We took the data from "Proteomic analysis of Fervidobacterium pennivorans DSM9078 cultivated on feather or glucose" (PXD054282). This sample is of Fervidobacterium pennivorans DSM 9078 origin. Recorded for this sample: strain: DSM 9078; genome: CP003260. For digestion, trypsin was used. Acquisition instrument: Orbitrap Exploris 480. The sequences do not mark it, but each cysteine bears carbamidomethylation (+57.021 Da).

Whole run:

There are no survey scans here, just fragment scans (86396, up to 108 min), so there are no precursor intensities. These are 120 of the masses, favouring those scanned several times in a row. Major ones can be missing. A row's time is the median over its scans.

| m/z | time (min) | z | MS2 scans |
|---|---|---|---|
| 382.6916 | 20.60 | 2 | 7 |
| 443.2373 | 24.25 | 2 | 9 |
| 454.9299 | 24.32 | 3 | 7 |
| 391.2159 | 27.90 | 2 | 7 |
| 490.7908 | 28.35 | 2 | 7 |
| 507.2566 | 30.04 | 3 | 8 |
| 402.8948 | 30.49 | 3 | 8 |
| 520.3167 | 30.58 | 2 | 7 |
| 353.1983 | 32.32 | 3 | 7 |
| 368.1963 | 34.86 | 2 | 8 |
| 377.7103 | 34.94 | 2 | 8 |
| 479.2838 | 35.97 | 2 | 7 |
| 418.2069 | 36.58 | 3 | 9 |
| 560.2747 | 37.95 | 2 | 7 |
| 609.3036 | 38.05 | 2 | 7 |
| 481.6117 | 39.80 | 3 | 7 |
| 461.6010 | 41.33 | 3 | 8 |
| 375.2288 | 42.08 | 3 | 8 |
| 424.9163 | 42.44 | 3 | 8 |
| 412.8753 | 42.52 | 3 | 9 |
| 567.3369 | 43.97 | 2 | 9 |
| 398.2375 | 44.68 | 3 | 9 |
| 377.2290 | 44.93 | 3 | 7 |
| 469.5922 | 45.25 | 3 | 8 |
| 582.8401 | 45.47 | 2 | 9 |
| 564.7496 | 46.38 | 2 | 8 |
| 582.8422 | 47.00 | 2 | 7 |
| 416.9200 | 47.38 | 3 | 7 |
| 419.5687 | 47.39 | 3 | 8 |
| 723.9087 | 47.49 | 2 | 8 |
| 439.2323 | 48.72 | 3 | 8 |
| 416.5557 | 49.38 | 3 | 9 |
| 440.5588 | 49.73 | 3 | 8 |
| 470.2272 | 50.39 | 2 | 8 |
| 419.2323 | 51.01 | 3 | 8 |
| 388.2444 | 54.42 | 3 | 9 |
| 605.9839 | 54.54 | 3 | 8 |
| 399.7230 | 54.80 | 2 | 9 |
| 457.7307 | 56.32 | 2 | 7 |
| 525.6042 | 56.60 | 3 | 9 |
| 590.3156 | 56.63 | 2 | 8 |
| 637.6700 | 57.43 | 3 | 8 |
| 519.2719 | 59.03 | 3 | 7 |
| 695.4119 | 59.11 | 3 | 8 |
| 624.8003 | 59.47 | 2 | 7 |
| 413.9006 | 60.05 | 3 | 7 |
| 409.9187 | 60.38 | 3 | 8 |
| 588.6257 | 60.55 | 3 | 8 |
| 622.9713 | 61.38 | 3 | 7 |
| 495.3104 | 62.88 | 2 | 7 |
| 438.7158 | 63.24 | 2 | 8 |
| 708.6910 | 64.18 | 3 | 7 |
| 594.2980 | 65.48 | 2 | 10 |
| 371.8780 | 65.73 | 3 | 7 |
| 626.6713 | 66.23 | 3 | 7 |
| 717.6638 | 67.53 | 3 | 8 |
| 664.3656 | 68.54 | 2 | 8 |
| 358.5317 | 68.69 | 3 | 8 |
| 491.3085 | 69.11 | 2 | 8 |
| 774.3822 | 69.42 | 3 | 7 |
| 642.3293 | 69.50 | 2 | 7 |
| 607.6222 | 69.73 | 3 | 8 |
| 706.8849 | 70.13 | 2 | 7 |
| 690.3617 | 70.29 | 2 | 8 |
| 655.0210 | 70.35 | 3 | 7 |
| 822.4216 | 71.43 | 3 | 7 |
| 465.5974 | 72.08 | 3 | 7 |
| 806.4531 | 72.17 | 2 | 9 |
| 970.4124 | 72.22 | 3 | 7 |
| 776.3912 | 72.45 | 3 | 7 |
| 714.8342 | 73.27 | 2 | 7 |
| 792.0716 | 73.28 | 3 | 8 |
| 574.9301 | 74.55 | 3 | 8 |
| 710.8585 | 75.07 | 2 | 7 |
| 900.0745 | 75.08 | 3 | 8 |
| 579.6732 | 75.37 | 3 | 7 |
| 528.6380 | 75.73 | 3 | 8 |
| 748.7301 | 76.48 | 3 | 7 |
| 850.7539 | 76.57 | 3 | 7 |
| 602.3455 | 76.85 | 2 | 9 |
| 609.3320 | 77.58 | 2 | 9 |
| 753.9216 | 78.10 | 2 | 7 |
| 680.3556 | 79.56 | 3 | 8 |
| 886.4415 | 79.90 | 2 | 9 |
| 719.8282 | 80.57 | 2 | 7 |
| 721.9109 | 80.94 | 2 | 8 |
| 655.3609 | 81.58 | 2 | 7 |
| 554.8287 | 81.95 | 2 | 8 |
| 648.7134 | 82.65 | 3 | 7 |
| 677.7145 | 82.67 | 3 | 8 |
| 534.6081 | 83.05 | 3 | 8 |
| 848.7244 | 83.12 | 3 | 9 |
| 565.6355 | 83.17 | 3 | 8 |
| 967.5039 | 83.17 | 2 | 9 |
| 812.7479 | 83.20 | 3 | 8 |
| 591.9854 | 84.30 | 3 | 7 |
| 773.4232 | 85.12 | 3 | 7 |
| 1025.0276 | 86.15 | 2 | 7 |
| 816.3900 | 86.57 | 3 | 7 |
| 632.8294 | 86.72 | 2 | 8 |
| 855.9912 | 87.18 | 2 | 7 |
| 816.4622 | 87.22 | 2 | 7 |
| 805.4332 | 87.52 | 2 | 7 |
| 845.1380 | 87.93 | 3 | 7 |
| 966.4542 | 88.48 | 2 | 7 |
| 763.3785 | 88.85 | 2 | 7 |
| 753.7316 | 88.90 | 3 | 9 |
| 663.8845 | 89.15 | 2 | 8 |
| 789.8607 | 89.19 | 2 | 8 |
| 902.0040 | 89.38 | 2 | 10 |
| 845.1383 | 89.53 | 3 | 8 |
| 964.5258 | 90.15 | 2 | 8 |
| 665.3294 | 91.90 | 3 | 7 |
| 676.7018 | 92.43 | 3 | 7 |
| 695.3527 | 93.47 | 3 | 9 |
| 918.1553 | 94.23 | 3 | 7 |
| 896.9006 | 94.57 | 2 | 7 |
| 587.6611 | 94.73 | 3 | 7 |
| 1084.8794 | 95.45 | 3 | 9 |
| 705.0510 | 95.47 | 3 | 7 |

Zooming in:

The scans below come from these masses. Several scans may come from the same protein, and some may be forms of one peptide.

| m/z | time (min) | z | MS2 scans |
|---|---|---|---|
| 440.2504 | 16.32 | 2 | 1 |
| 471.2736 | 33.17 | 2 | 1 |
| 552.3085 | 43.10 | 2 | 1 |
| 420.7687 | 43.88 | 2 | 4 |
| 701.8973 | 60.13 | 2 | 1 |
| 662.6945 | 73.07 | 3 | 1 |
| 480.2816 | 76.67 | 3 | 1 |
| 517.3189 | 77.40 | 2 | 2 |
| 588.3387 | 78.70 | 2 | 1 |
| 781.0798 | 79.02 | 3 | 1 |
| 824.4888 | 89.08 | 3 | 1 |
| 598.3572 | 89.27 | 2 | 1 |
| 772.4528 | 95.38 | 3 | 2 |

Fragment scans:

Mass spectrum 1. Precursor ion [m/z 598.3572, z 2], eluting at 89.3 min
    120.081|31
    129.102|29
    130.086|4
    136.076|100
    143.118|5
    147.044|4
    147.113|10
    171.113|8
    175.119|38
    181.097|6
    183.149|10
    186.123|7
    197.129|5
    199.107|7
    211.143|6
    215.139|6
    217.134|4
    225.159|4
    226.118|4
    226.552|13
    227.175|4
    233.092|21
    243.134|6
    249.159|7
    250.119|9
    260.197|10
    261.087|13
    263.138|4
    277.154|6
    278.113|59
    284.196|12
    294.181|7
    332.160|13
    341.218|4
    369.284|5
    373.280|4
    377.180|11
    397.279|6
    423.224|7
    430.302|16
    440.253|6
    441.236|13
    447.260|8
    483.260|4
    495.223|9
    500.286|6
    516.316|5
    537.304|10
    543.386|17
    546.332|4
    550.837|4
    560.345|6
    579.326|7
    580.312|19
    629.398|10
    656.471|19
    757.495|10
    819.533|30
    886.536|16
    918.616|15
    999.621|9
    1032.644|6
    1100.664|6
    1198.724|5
Sequence: YNVYIIGLLK
Reliability: very high
From: K+ transport system, NAD-binding component (Ferpe_0050, H9U9L9)
Fragment ions:
136.08 → Y immonium
278.11 → b2
819.53 → y7
129.10 → y1-H2O
656.47 → y6
543.39 → y5
430.30 → y4
261.09 → b2-NH3
284.20 → IIG internal
377.18 → b3
147.11 → y1
260.20 → y2
250.12 → a2
171.11 → IG internal
447.26 → YIIG internal
249.16 → YI-CO internal
277.15 → YI internal
1032.64 → y9
397.28 → IIGL internal
143.12 → IG-CO internal
227.18 → II internal
263.14 → VY internal
130.09 → y1-NH3
373.28 → y3

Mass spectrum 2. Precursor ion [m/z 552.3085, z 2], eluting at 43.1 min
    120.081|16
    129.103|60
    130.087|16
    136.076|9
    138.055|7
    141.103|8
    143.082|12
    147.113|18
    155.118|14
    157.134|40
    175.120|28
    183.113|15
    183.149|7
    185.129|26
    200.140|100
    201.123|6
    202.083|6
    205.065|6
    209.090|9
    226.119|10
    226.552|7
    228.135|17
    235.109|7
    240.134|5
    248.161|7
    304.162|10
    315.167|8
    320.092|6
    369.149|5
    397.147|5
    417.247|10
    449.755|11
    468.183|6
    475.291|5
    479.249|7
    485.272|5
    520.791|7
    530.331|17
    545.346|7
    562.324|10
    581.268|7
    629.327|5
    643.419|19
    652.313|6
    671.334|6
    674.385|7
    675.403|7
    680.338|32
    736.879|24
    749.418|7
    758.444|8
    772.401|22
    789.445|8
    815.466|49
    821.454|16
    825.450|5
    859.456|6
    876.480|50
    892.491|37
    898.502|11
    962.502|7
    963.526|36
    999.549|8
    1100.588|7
Sequence: NISNLSNLTK
Reliability: high
Other candidates: NISNISNLTK [very low]
From: K+ transport system, NAD-binding component (Ferpe_0050, H9U9L9)
Fragment ions (best match):
200.14 → a2
129.10 → y1-H2O
876.48 → y8
147.11 → y1
228.14 → b2
130.09 → y1-NH3
562.32 → y5
315.17 → b3
789.45 → y7
248.16 → y2
675.40 → y6
859.46 → y8-NH3
629.33 → b6
475.29 → y4

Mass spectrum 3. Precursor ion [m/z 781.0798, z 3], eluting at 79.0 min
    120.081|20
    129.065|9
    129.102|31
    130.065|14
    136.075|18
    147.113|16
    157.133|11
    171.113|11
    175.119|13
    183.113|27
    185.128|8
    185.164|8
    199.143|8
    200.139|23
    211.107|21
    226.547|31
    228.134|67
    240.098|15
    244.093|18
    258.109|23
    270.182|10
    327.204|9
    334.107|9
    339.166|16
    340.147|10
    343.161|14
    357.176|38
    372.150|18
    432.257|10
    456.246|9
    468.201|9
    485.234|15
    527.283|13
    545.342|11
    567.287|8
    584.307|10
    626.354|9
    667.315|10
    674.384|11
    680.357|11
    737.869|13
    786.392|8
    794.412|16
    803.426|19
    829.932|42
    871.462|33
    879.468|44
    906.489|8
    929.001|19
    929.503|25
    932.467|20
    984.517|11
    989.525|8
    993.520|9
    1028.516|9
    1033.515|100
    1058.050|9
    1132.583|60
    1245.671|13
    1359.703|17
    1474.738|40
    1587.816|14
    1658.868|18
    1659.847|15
Sequence: LNEQVVAIDNLVTEEELREK
Reliability: very high
From: K+ transport system, NAD-binding component (Ferpe_0050, H9U9L9)
Fragment ions:
1033.52 → y8
228.13 → b2
1132.58 → y9
879.47 → y15++
829.93 → y14++
1474.74 → y12
357.18 → b3
129.10 → y1-H2O
929.50 → y16++ isotope
200.14 → a2
258.11 → EQ internal
211.11 → b2-NH3
932.47 → y7
929.00 → y16++
803.43 → y6
1658.87 → y14
244.09 → NE internal
372.15 → NEQ internal
1359.70 → y11
794.41 → y13++
339.17 → b3-H2O
147.11 → y1
485.23 → b4
240.10 → EQ-H2O internal
343.16 → IDN internal
1587.82 → y13
737.87 → y12++
1245.67 → y10
157.13 → AI-CO internal
680.36 → y11++
171.11 → VA internal
545.34 → y4
984.52 → y17-NH3++
674.38 → y5
270.18 → VVA internal
432.26 → y3
340.15 → b3-NH3
584.31 → b5
456.25 → EQVV internal
468.20 → b4-NH3
327.20 → QVV internal
185.13 → AI internal
786.39 → y6-NH3
199.14 → VV internal

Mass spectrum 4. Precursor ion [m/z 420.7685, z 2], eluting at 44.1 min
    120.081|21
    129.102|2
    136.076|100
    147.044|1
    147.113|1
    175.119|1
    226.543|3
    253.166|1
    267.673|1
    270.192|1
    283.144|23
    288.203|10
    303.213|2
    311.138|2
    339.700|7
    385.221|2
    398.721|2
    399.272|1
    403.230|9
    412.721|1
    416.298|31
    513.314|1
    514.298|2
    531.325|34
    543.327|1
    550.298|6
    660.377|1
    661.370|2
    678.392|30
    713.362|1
Sequence: LPVKDLR
Reliability: moderate
From: ParB/RepB/Spo0J family partition protein (ENU12_08255, A0A7V4CP20), if the peptide is right
Fragment ions:
531.33 → y4
288.20 → y2
403.23 → y3
514.30 → y4-NH3
385.22 → y3-H2O
513.31 → y4-H2O
175.12 → y1
270.19 → y2-H2O

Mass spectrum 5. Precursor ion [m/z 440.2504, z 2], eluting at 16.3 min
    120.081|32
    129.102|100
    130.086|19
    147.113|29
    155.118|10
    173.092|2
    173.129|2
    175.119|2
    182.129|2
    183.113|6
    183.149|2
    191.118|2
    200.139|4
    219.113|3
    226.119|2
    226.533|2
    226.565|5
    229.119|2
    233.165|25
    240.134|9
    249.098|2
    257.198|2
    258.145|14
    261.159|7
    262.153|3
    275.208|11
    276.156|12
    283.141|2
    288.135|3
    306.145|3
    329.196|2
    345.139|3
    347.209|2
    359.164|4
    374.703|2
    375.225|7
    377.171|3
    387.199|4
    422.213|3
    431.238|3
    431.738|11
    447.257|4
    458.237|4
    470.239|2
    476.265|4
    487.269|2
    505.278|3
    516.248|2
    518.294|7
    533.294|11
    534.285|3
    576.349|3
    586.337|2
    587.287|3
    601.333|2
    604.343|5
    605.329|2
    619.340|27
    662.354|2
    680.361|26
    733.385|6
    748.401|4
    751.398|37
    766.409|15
Sequence: KAFGTVEK
Reliability: very high
From: K+ transport system, NAD-binding component (Ferpe_0050, H9U9L9)
Fragment ions:
129.10 → y1-H2O
751.40 → y7
120.08 → F immonium
147.11 → y1
680.36 → y6
130.09 → y1-NH3
258.15 → y2-H2O
276.16 → y2
431.74 → p-NH3++
533.29 → y5
375.23 → y3
183.11 → b2-NH3
733.39 → b7
604.34 → b6
476.27 → y4
200.14 → b2
387.20 → b4-NH3
306.15 → FGT internal
576.35 → a6
431.24 → p-H2O++
288.14 → FGT-H2O internal
219.11 → AF internal
505.28 → b5
662.35 → y6-H2O
586.34 → b6-H2O
182.13 → b2-H2O
229.12 → VE internal
329.20 → b3-H2O
487.27 → b5-H2O
191.12 → AF-CO internal
347.21 → b3

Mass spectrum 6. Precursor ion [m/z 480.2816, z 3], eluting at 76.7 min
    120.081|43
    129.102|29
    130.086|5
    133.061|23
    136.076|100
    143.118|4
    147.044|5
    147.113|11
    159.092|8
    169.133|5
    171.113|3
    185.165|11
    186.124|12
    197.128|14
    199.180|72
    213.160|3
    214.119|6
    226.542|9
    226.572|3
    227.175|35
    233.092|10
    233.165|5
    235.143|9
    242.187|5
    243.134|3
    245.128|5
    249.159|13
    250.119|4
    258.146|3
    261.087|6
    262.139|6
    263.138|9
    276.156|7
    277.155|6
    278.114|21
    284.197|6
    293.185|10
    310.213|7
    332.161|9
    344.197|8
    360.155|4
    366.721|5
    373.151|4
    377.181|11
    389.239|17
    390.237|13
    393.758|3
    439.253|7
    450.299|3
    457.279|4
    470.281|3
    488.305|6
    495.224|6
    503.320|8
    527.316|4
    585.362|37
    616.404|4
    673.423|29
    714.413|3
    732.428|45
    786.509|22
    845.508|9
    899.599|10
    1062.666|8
Against scan 1, this peptide measures about 243.12 Da heavier. The peaks in common include scan 1's b2, b3 and y1. Shifted by that mass: scan 1's y2 to 503.32 (y4 here), y3 to 616.40 (y5 here), y4 to 673.42 (y6 here), y5 to 786.51 (y7 here), y6 to 899.60 (y8 here).
Sequence: YNVYIIGLLKDK
Reliability: very high
From: K+ transport system, NAD-binding component (Ferpe_0050, H9U9L9)
Fragment ions:
136.08 → Y immonium
673.42 → y6
129.10 → y1-H2O
786.51 → y7
278.11 → b2
390.24 → y3
147.11 → y1
377.18 → b3
899.60 → y8
1062.67 → y9
503.32 → y4
284.20 → IIG internal
261.09 → b2-NH3
262.14 → y2
130.09 → y1-NH3
250.12 → a2
360.16 → b3-NH3
616.40 → y5
450.30 → y8++
393.76 → y7++
Likely co-fragmented peptide: LLFPVIEK/2 at m/z 479.80, with b2 227.18, y2 276.16, y3 389.24, y4 488.31, y5 585.36, y6 732.43, y7 845.51

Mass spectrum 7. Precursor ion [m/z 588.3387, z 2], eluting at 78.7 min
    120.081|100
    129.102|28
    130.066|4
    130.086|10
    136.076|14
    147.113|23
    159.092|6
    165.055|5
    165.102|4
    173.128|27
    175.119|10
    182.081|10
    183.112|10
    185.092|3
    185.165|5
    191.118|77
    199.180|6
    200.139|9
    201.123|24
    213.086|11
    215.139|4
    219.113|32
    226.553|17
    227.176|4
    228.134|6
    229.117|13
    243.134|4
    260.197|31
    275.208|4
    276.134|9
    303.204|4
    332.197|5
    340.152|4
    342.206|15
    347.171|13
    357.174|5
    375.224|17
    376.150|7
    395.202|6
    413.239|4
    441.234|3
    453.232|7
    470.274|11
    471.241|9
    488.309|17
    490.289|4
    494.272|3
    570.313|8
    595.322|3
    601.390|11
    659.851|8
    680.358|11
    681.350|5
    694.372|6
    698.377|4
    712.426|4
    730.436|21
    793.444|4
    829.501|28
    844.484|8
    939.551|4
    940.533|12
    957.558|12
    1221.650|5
Sequence: AFQVEIIDIK
Reliability: very high
From: K+ transport system, NAD-binding component (Ferpe_0050, H9U9L9)
Fragment ions:
120.08 → F immonium
191.12 → a2
219.11 → b2
260.20 → y2
829.50 → y7
129.10 → y1-H2O
201.12 → VE-CO internal
147.11 → y1
730.44 → y6
375.22 → y3
488.31 → y4
347.17 → b3
229.12 → VE internal
957.56 → y8
940.53 → y8-NH3
601.39 → y5
470.27 → y8-H2O++
130.09 → y1-NH3
200.14 → QV-CO internal
471.24 → EIID internal
276.13 → FQ internal
199.18 → II-CO internal
228.13 → QV internal
357.17 → QVE internal
243.13 → EI internal
712.43 → y6-H2O
215.14 → EI-CO internal
227.18 → II internal
939.55 → y8-H2O

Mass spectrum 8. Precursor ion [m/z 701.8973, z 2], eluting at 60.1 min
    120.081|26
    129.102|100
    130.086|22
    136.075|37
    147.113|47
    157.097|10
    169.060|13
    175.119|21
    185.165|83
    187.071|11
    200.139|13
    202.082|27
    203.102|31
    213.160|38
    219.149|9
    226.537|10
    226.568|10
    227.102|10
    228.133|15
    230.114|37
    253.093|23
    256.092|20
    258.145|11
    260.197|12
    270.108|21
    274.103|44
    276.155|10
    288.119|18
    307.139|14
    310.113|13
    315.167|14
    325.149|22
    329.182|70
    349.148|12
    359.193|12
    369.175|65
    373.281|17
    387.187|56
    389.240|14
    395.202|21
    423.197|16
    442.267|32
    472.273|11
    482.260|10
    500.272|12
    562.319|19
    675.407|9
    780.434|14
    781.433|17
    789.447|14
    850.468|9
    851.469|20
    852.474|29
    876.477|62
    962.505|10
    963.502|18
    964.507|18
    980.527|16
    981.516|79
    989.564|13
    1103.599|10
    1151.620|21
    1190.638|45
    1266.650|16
Compared with scan 2, this peptide measures about 299.18 Da heavier. Recurring here: that scan's y1, y5, y6, y7 and y8.
Sequence: IVSNISNLSNLTK
Reliability: very high
From: K+ transport system, NAD-binding component (Ferpe_0050, H9U9L9)
Fragment ions:
129.10 → y1-H2O
185.17 → a2
329.18 → NLT internal
876.48 → y8
147.11 → y1
1190.64 → y11
213.16 → b2
130.09 → y1-NH3
562.32 → y5
789.45 → y7
315.17 → SNI internal
989.56 → y9
1103.60 → y10
675.41 → y6

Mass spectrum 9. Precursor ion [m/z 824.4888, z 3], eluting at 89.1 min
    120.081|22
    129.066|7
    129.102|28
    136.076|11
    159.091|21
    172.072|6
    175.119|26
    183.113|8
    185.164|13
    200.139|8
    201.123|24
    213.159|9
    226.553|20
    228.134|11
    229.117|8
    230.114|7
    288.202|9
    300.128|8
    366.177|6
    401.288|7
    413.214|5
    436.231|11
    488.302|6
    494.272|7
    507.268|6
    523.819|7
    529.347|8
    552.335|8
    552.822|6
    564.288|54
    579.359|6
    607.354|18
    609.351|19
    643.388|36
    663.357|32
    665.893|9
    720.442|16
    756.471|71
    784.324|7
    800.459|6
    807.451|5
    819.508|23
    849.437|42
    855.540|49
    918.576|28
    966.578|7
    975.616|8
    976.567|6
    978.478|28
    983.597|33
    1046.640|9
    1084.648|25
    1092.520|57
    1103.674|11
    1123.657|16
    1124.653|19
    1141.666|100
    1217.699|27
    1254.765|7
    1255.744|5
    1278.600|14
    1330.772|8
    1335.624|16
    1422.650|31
Sequence: IKDHIIVVGAGNIGTQVINQLLR
Reliability: very high
From: K+ transport system, NAD-binding component (Ferpe_0050, H9U9L9)
Fragment ions:
1141.67 → y10
756.47 → y6
855.54 → y7
643.39 → y5
983.60 → y8
918.58 → b8
1217.70 → b12
175.12 → y1
1084.65 → y9
819.51 → b7
609.35 → b12++
1124.65 → y10-NH3
607.35 → b5
1123.66 → y10-H2O
720.44 → b6
185.16 → IV-CO internal
228.13 → NI internal
213.16 → IV internal
288.20 → y2
1046.64 → b10
665.89 → b13++
529.35 → y4
1330.77 → b13
200.14 → NI-CO internal
552.34 → b11++
300.13 → GAGN internal
401.29 → y3
1254.77 → y11
129.07 → GA internal
494.27 → b4
230.11 → TQ internal
523.82 → b10++
966.58 → y8-NH3
172.07 → GN internal
488.30 → b9++
366.18 → DHI internal
579.36 → a5

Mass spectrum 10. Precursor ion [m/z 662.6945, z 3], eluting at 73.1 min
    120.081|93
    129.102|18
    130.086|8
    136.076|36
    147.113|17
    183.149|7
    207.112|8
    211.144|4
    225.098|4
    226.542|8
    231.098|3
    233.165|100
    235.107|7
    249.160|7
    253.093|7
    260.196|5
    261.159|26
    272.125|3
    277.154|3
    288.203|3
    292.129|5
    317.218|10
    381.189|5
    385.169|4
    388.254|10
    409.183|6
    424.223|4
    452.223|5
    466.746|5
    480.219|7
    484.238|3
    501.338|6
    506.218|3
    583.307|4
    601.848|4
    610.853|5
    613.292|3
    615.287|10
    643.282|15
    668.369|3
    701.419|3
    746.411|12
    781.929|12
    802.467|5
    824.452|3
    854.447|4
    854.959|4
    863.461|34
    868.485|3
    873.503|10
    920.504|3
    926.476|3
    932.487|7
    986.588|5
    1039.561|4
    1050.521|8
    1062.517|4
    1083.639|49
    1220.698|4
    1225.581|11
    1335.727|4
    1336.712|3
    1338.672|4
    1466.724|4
Sequence: FIYAGVDHPIATAEIAGLK
Reliability: very high
From: K+ transport system, NAD-binding component (Ferpe_0050, H9U9L9)
Fragment ions:
233.17 → a2
120.08 → F immonium
1083.64 → y11
136.08 → Y immonium
863.46 → y17++
261.16 → b2
129.10 → y1-H2O
147.11 → y1
781.93 → y16++
746.41 → y15++
388.25 → y4
317.22 → y3
873.50 → y9
207.11 → YA-CO internal
130.09 → y1-NH3
183.15 → PI-CO internal
249.16 → IY-CO internal
253.09 → DH internal
235.11 → YA internal
501.34 → y5
409.18 → GVDH internal
610.85 → y12++
802.47 → y8
292.13 → YAG internal
986.59 → y10
260.20 → y2
452.22 → b8++
601.85 → y12-H2O++
583.31 → PIATAE internal
225.10 → DH-CO internal
1335.73 → y13
1338.67 → b13-H2O
424.22 → b3
1220.70 → y12
211.14 → PI internal
272.13 → GVD internal
701.42 → y7
668.37 → y13++
277.15 → IY internal

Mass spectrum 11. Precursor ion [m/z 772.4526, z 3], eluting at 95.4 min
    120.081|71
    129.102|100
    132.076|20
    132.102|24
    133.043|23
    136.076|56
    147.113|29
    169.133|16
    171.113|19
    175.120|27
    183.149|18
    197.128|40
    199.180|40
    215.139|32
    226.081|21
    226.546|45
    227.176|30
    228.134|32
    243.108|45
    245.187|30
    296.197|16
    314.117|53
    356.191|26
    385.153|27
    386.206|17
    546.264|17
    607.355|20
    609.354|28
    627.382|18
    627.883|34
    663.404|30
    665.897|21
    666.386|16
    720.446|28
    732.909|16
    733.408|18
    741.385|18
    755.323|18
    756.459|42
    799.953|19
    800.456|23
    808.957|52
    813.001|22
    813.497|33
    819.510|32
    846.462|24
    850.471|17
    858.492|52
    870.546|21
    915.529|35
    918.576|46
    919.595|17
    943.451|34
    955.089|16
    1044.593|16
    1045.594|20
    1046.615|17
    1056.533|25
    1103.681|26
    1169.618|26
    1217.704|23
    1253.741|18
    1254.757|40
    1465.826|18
Compared with scan 9, the neutral mass is about 156.11 Da lighter. Recurring here: scan 9's b5, b6, b7, b8, b12, b12++ and b13++.
Sequence: IKDHIIVVGAGNIGTQVINQLL
Reliability: very high
From: K+ transport system, NAD-binding component (Ferpe_0050, H9U9L9)
Fragment ions:
808.96 → b16++
858.49 → b17++
918.58 → b8
243.11 → AGN internal
819.51 → b7
228.13 → VGA internal
245.19 → y2
227.18 → y2-H2O
720.45 → b6
609.35 → b12++
356.19 → INQ internal
132.10 → y1
1217.70 → b12
800.46 → b16-NH3++
665.90 → b13++
607.36 → b5
799.95 → b16-H2O++
386.21 → NIGT internal

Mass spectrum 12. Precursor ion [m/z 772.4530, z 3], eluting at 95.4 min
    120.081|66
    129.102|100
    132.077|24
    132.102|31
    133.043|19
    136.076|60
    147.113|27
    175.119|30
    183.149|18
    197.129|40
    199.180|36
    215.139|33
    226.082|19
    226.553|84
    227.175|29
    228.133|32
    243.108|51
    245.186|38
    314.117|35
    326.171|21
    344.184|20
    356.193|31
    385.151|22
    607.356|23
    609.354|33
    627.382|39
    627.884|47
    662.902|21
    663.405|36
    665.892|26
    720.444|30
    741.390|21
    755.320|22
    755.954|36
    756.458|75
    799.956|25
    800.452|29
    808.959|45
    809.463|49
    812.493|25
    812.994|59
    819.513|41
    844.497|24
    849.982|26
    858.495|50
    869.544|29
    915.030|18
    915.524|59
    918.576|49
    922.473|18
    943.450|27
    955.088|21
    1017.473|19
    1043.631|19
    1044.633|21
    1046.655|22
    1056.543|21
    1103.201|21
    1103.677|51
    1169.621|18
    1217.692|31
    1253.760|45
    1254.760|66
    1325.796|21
Same precursor as scan 11 and at about the same time. Shared peaks include that scan's b8, b12, b12++, b13++, b16++, b17++, y1 and y2.
Sequence: IKDHIIVVGAGNIGTQVINQLL
Reliability: very high
From: K+ transport system, NAD-binding component (Ferpe_0050, H9U9L9)
Fragment ions:
1103.68 → b11
243.11 → AGN internal
858.50 → b17++
809.46 → b16++ isotope
918.58 → b8
808.96 → b16++
819.51 → b7
245.19 → y2
609.35 → b12++
228.13 → VGA internal
356.19 → INQ internal
132.10 → y1
1217.69 → b12
720.44 → b6
800.45 → b16-NH3++
227.18 → y2-H2O
849.98 → b17-NH3++
665.89 → b13++
799.96 → b16-H2O++
607.36 → b5
1046.66 → b10
915.03 → b18++

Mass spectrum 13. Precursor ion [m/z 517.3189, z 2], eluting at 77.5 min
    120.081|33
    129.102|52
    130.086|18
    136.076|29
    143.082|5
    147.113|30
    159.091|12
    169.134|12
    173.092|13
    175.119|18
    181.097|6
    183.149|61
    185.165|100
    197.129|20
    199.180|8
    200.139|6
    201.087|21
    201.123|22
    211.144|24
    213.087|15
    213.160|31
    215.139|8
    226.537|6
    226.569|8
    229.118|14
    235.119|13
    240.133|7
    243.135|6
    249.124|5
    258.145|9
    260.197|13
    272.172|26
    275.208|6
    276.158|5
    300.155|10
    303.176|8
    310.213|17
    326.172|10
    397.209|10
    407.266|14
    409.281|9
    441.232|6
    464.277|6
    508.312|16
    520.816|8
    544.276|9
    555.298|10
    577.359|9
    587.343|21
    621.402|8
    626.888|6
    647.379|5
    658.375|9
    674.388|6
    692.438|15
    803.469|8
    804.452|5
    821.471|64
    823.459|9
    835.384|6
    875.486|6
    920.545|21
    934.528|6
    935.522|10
Sequence: IVEALTFLK
Reliability: very high
From: K+ transport system, NAD-binding component (Ferpe_0050, H9U9L9)
Fragment ions:
185.17 → a2
821.47 → y7
129.10 → y1-H2O
120.08 → F immonium
213.16 → b2
147.11 → y1
920.55 → y8
130.09 → y1-NH3
508.31 → y4
692.44 → y6
407.27 → y3
260.20 → y2
300.16 → VEA internal
803.47 → y7-H2O
621.40 → y5
804.45 → y7-NH3

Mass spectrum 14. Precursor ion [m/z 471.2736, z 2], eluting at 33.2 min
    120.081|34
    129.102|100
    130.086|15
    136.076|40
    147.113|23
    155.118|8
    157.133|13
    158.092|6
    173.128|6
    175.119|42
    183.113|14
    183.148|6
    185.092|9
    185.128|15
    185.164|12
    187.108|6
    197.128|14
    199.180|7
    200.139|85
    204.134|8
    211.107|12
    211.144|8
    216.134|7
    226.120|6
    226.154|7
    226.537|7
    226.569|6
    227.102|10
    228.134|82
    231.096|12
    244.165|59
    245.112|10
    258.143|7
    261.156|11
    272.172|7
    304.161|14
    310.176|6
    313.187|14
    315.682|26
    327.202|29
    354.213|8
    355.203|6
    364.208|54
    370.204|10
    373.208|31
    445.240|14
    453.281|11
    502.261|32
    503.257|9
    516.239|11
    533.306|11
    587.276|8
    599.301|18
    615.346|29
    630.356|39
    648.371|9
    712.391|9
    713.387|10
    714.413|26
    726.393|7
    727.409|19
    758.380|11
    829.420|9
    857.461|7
Sequence: NLVLGPSKN
Reliability: very high
From: K+ transport system, NAD-binding component (Ferpe_0050, H9U9L9)
Fragment ions:
200.14 → a2
228.13 → b2
502.26 → y5
327.20 → b3
615.35 → y6
714.41 → y7
445.24 → y4
313.19 → PSK internal
211.11 → b2-NH3
261.16 → y2
310.18 → b3-NH3

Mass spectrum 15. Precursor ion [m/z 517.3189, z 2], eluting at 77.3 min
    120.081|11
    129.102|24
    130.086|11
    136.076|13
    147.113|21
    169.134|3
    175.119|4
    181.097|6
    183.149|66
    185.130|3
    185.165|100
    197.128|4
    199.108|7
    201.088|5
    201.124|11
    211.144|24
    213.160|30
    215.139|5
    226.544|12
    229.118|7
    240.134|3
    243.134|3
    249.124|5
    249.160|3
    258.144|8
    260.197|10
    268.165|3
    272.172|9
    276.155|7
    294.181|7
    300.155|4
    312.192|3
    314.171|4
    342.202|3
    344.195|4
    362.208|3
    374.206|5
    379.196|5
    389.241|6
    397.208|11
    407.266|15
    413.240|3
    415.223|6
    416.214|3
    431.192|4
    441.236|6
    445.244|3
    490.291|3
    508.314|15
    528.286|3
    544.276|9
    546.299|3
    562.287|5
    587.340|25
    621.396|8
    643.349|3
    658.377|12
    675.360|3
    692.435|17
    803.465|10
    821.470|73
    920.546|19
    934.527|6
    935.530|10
Same precursor as scan 13 and at about the same time. The peaks in common include scan 13's y1, y2, y3, y4, y5, y6, y7 and y8.
Sequence: IVEALTFLK
Reliability: very high
From: K+ transport system, NAD-binding component (Ferpe_0050, H9U9L9)
Fragment ions:
185.17 → a2
821.47 → y7
213.16 → b2
129.10 → y1-H2O
147.11 → y1
920.55 → y8
692.44 → y6
508.31 → y4
407.27 → y3
130.09 → y1-NH3
120.08 → F immonium
201.12 → VE-CO internal
260.20 → y2
803.47 → y7-H2O
621.40 → y5
229.12 → VE internal
201.09 → EA internal
249.12 → TF internal
215.14 → LT internal
314.17 → EAL internal
300.16 → VEA internal
197.13 → LT-H2O internal
344.20 → LTF-H2O internal
413.24 → b4
362.21 → LTF internal
185.13 → AL internal
342.20 → b3

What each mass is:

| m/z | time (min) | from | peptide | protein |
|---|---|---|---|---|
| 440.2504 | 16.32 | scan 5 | KAFGTVEK | K+ transport system, NAD-binding component (H9U9L9) |
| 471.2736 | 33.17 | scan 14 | NLVLGPSKN | K+ transport system, NAD-binding component (H9U9L9) |
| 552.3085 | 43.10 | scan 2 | NISNLSNLTK | K+ transport system, NAD-binding component (H9U9L9) |
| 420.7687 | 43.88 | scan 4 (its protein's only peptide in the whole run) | LPVKDLR (uncertain) | ParB/RepB/Spo0J family partition protein (A0A7V4CP20), if the peptide is right (rests on one peptide) |
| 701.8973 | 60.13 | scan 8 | IVSNISNLSNLTK | K+ transport system, NAD-binding component (H9U9L9) |
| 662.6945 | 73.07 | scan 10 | FIYAGVDHPIATAEIAGLK | K+ transport system, NAD-binding component (H9U9L9) |
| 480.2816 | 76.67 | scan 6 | YNVYIIGLLKDK | K+ transport system, NAD-binding component (H9U9L9) |
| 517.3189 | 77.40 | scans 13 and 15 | IVEALTFLK | K+ transport system, NAD-binding component (H9U9L9) |
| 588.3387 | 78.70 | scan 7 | AFQVEIIDIK | K+ transport system, NAD-binding component (H9U9L9) |
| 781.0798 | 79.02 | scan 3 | LNEQVVAIDNLVTEEELREK | K+ transport system, NAD-binding component (H9U9L9) |
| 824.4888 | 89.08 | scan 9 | IKDHIIVVGAGNIGTQVINQLLR | K+ transport system, NAD-binding component (H9U9L9) |
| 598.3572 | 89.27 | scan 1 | YNVYIIGLLK | K+ transport system, NAD-binding component (H9U9L9) |
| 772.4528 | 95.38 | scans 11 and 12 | IKDHIIVVGAGNIGTQVINQLL | K+ transport system, NAD-binding component (H9U9L9) |

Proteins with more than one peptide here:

- Scans 1, 2, 3, 5, 6, 7, 8, 9, 10, 11, 12, 13, 14 and 15: 12 peptides of K+ transport system, NAD-binding component (Ferpe_0050, H9U9L9). These scans cover residues 8-15, 120-162, 222-262, 277-286 and 304-324 of its 352 residues.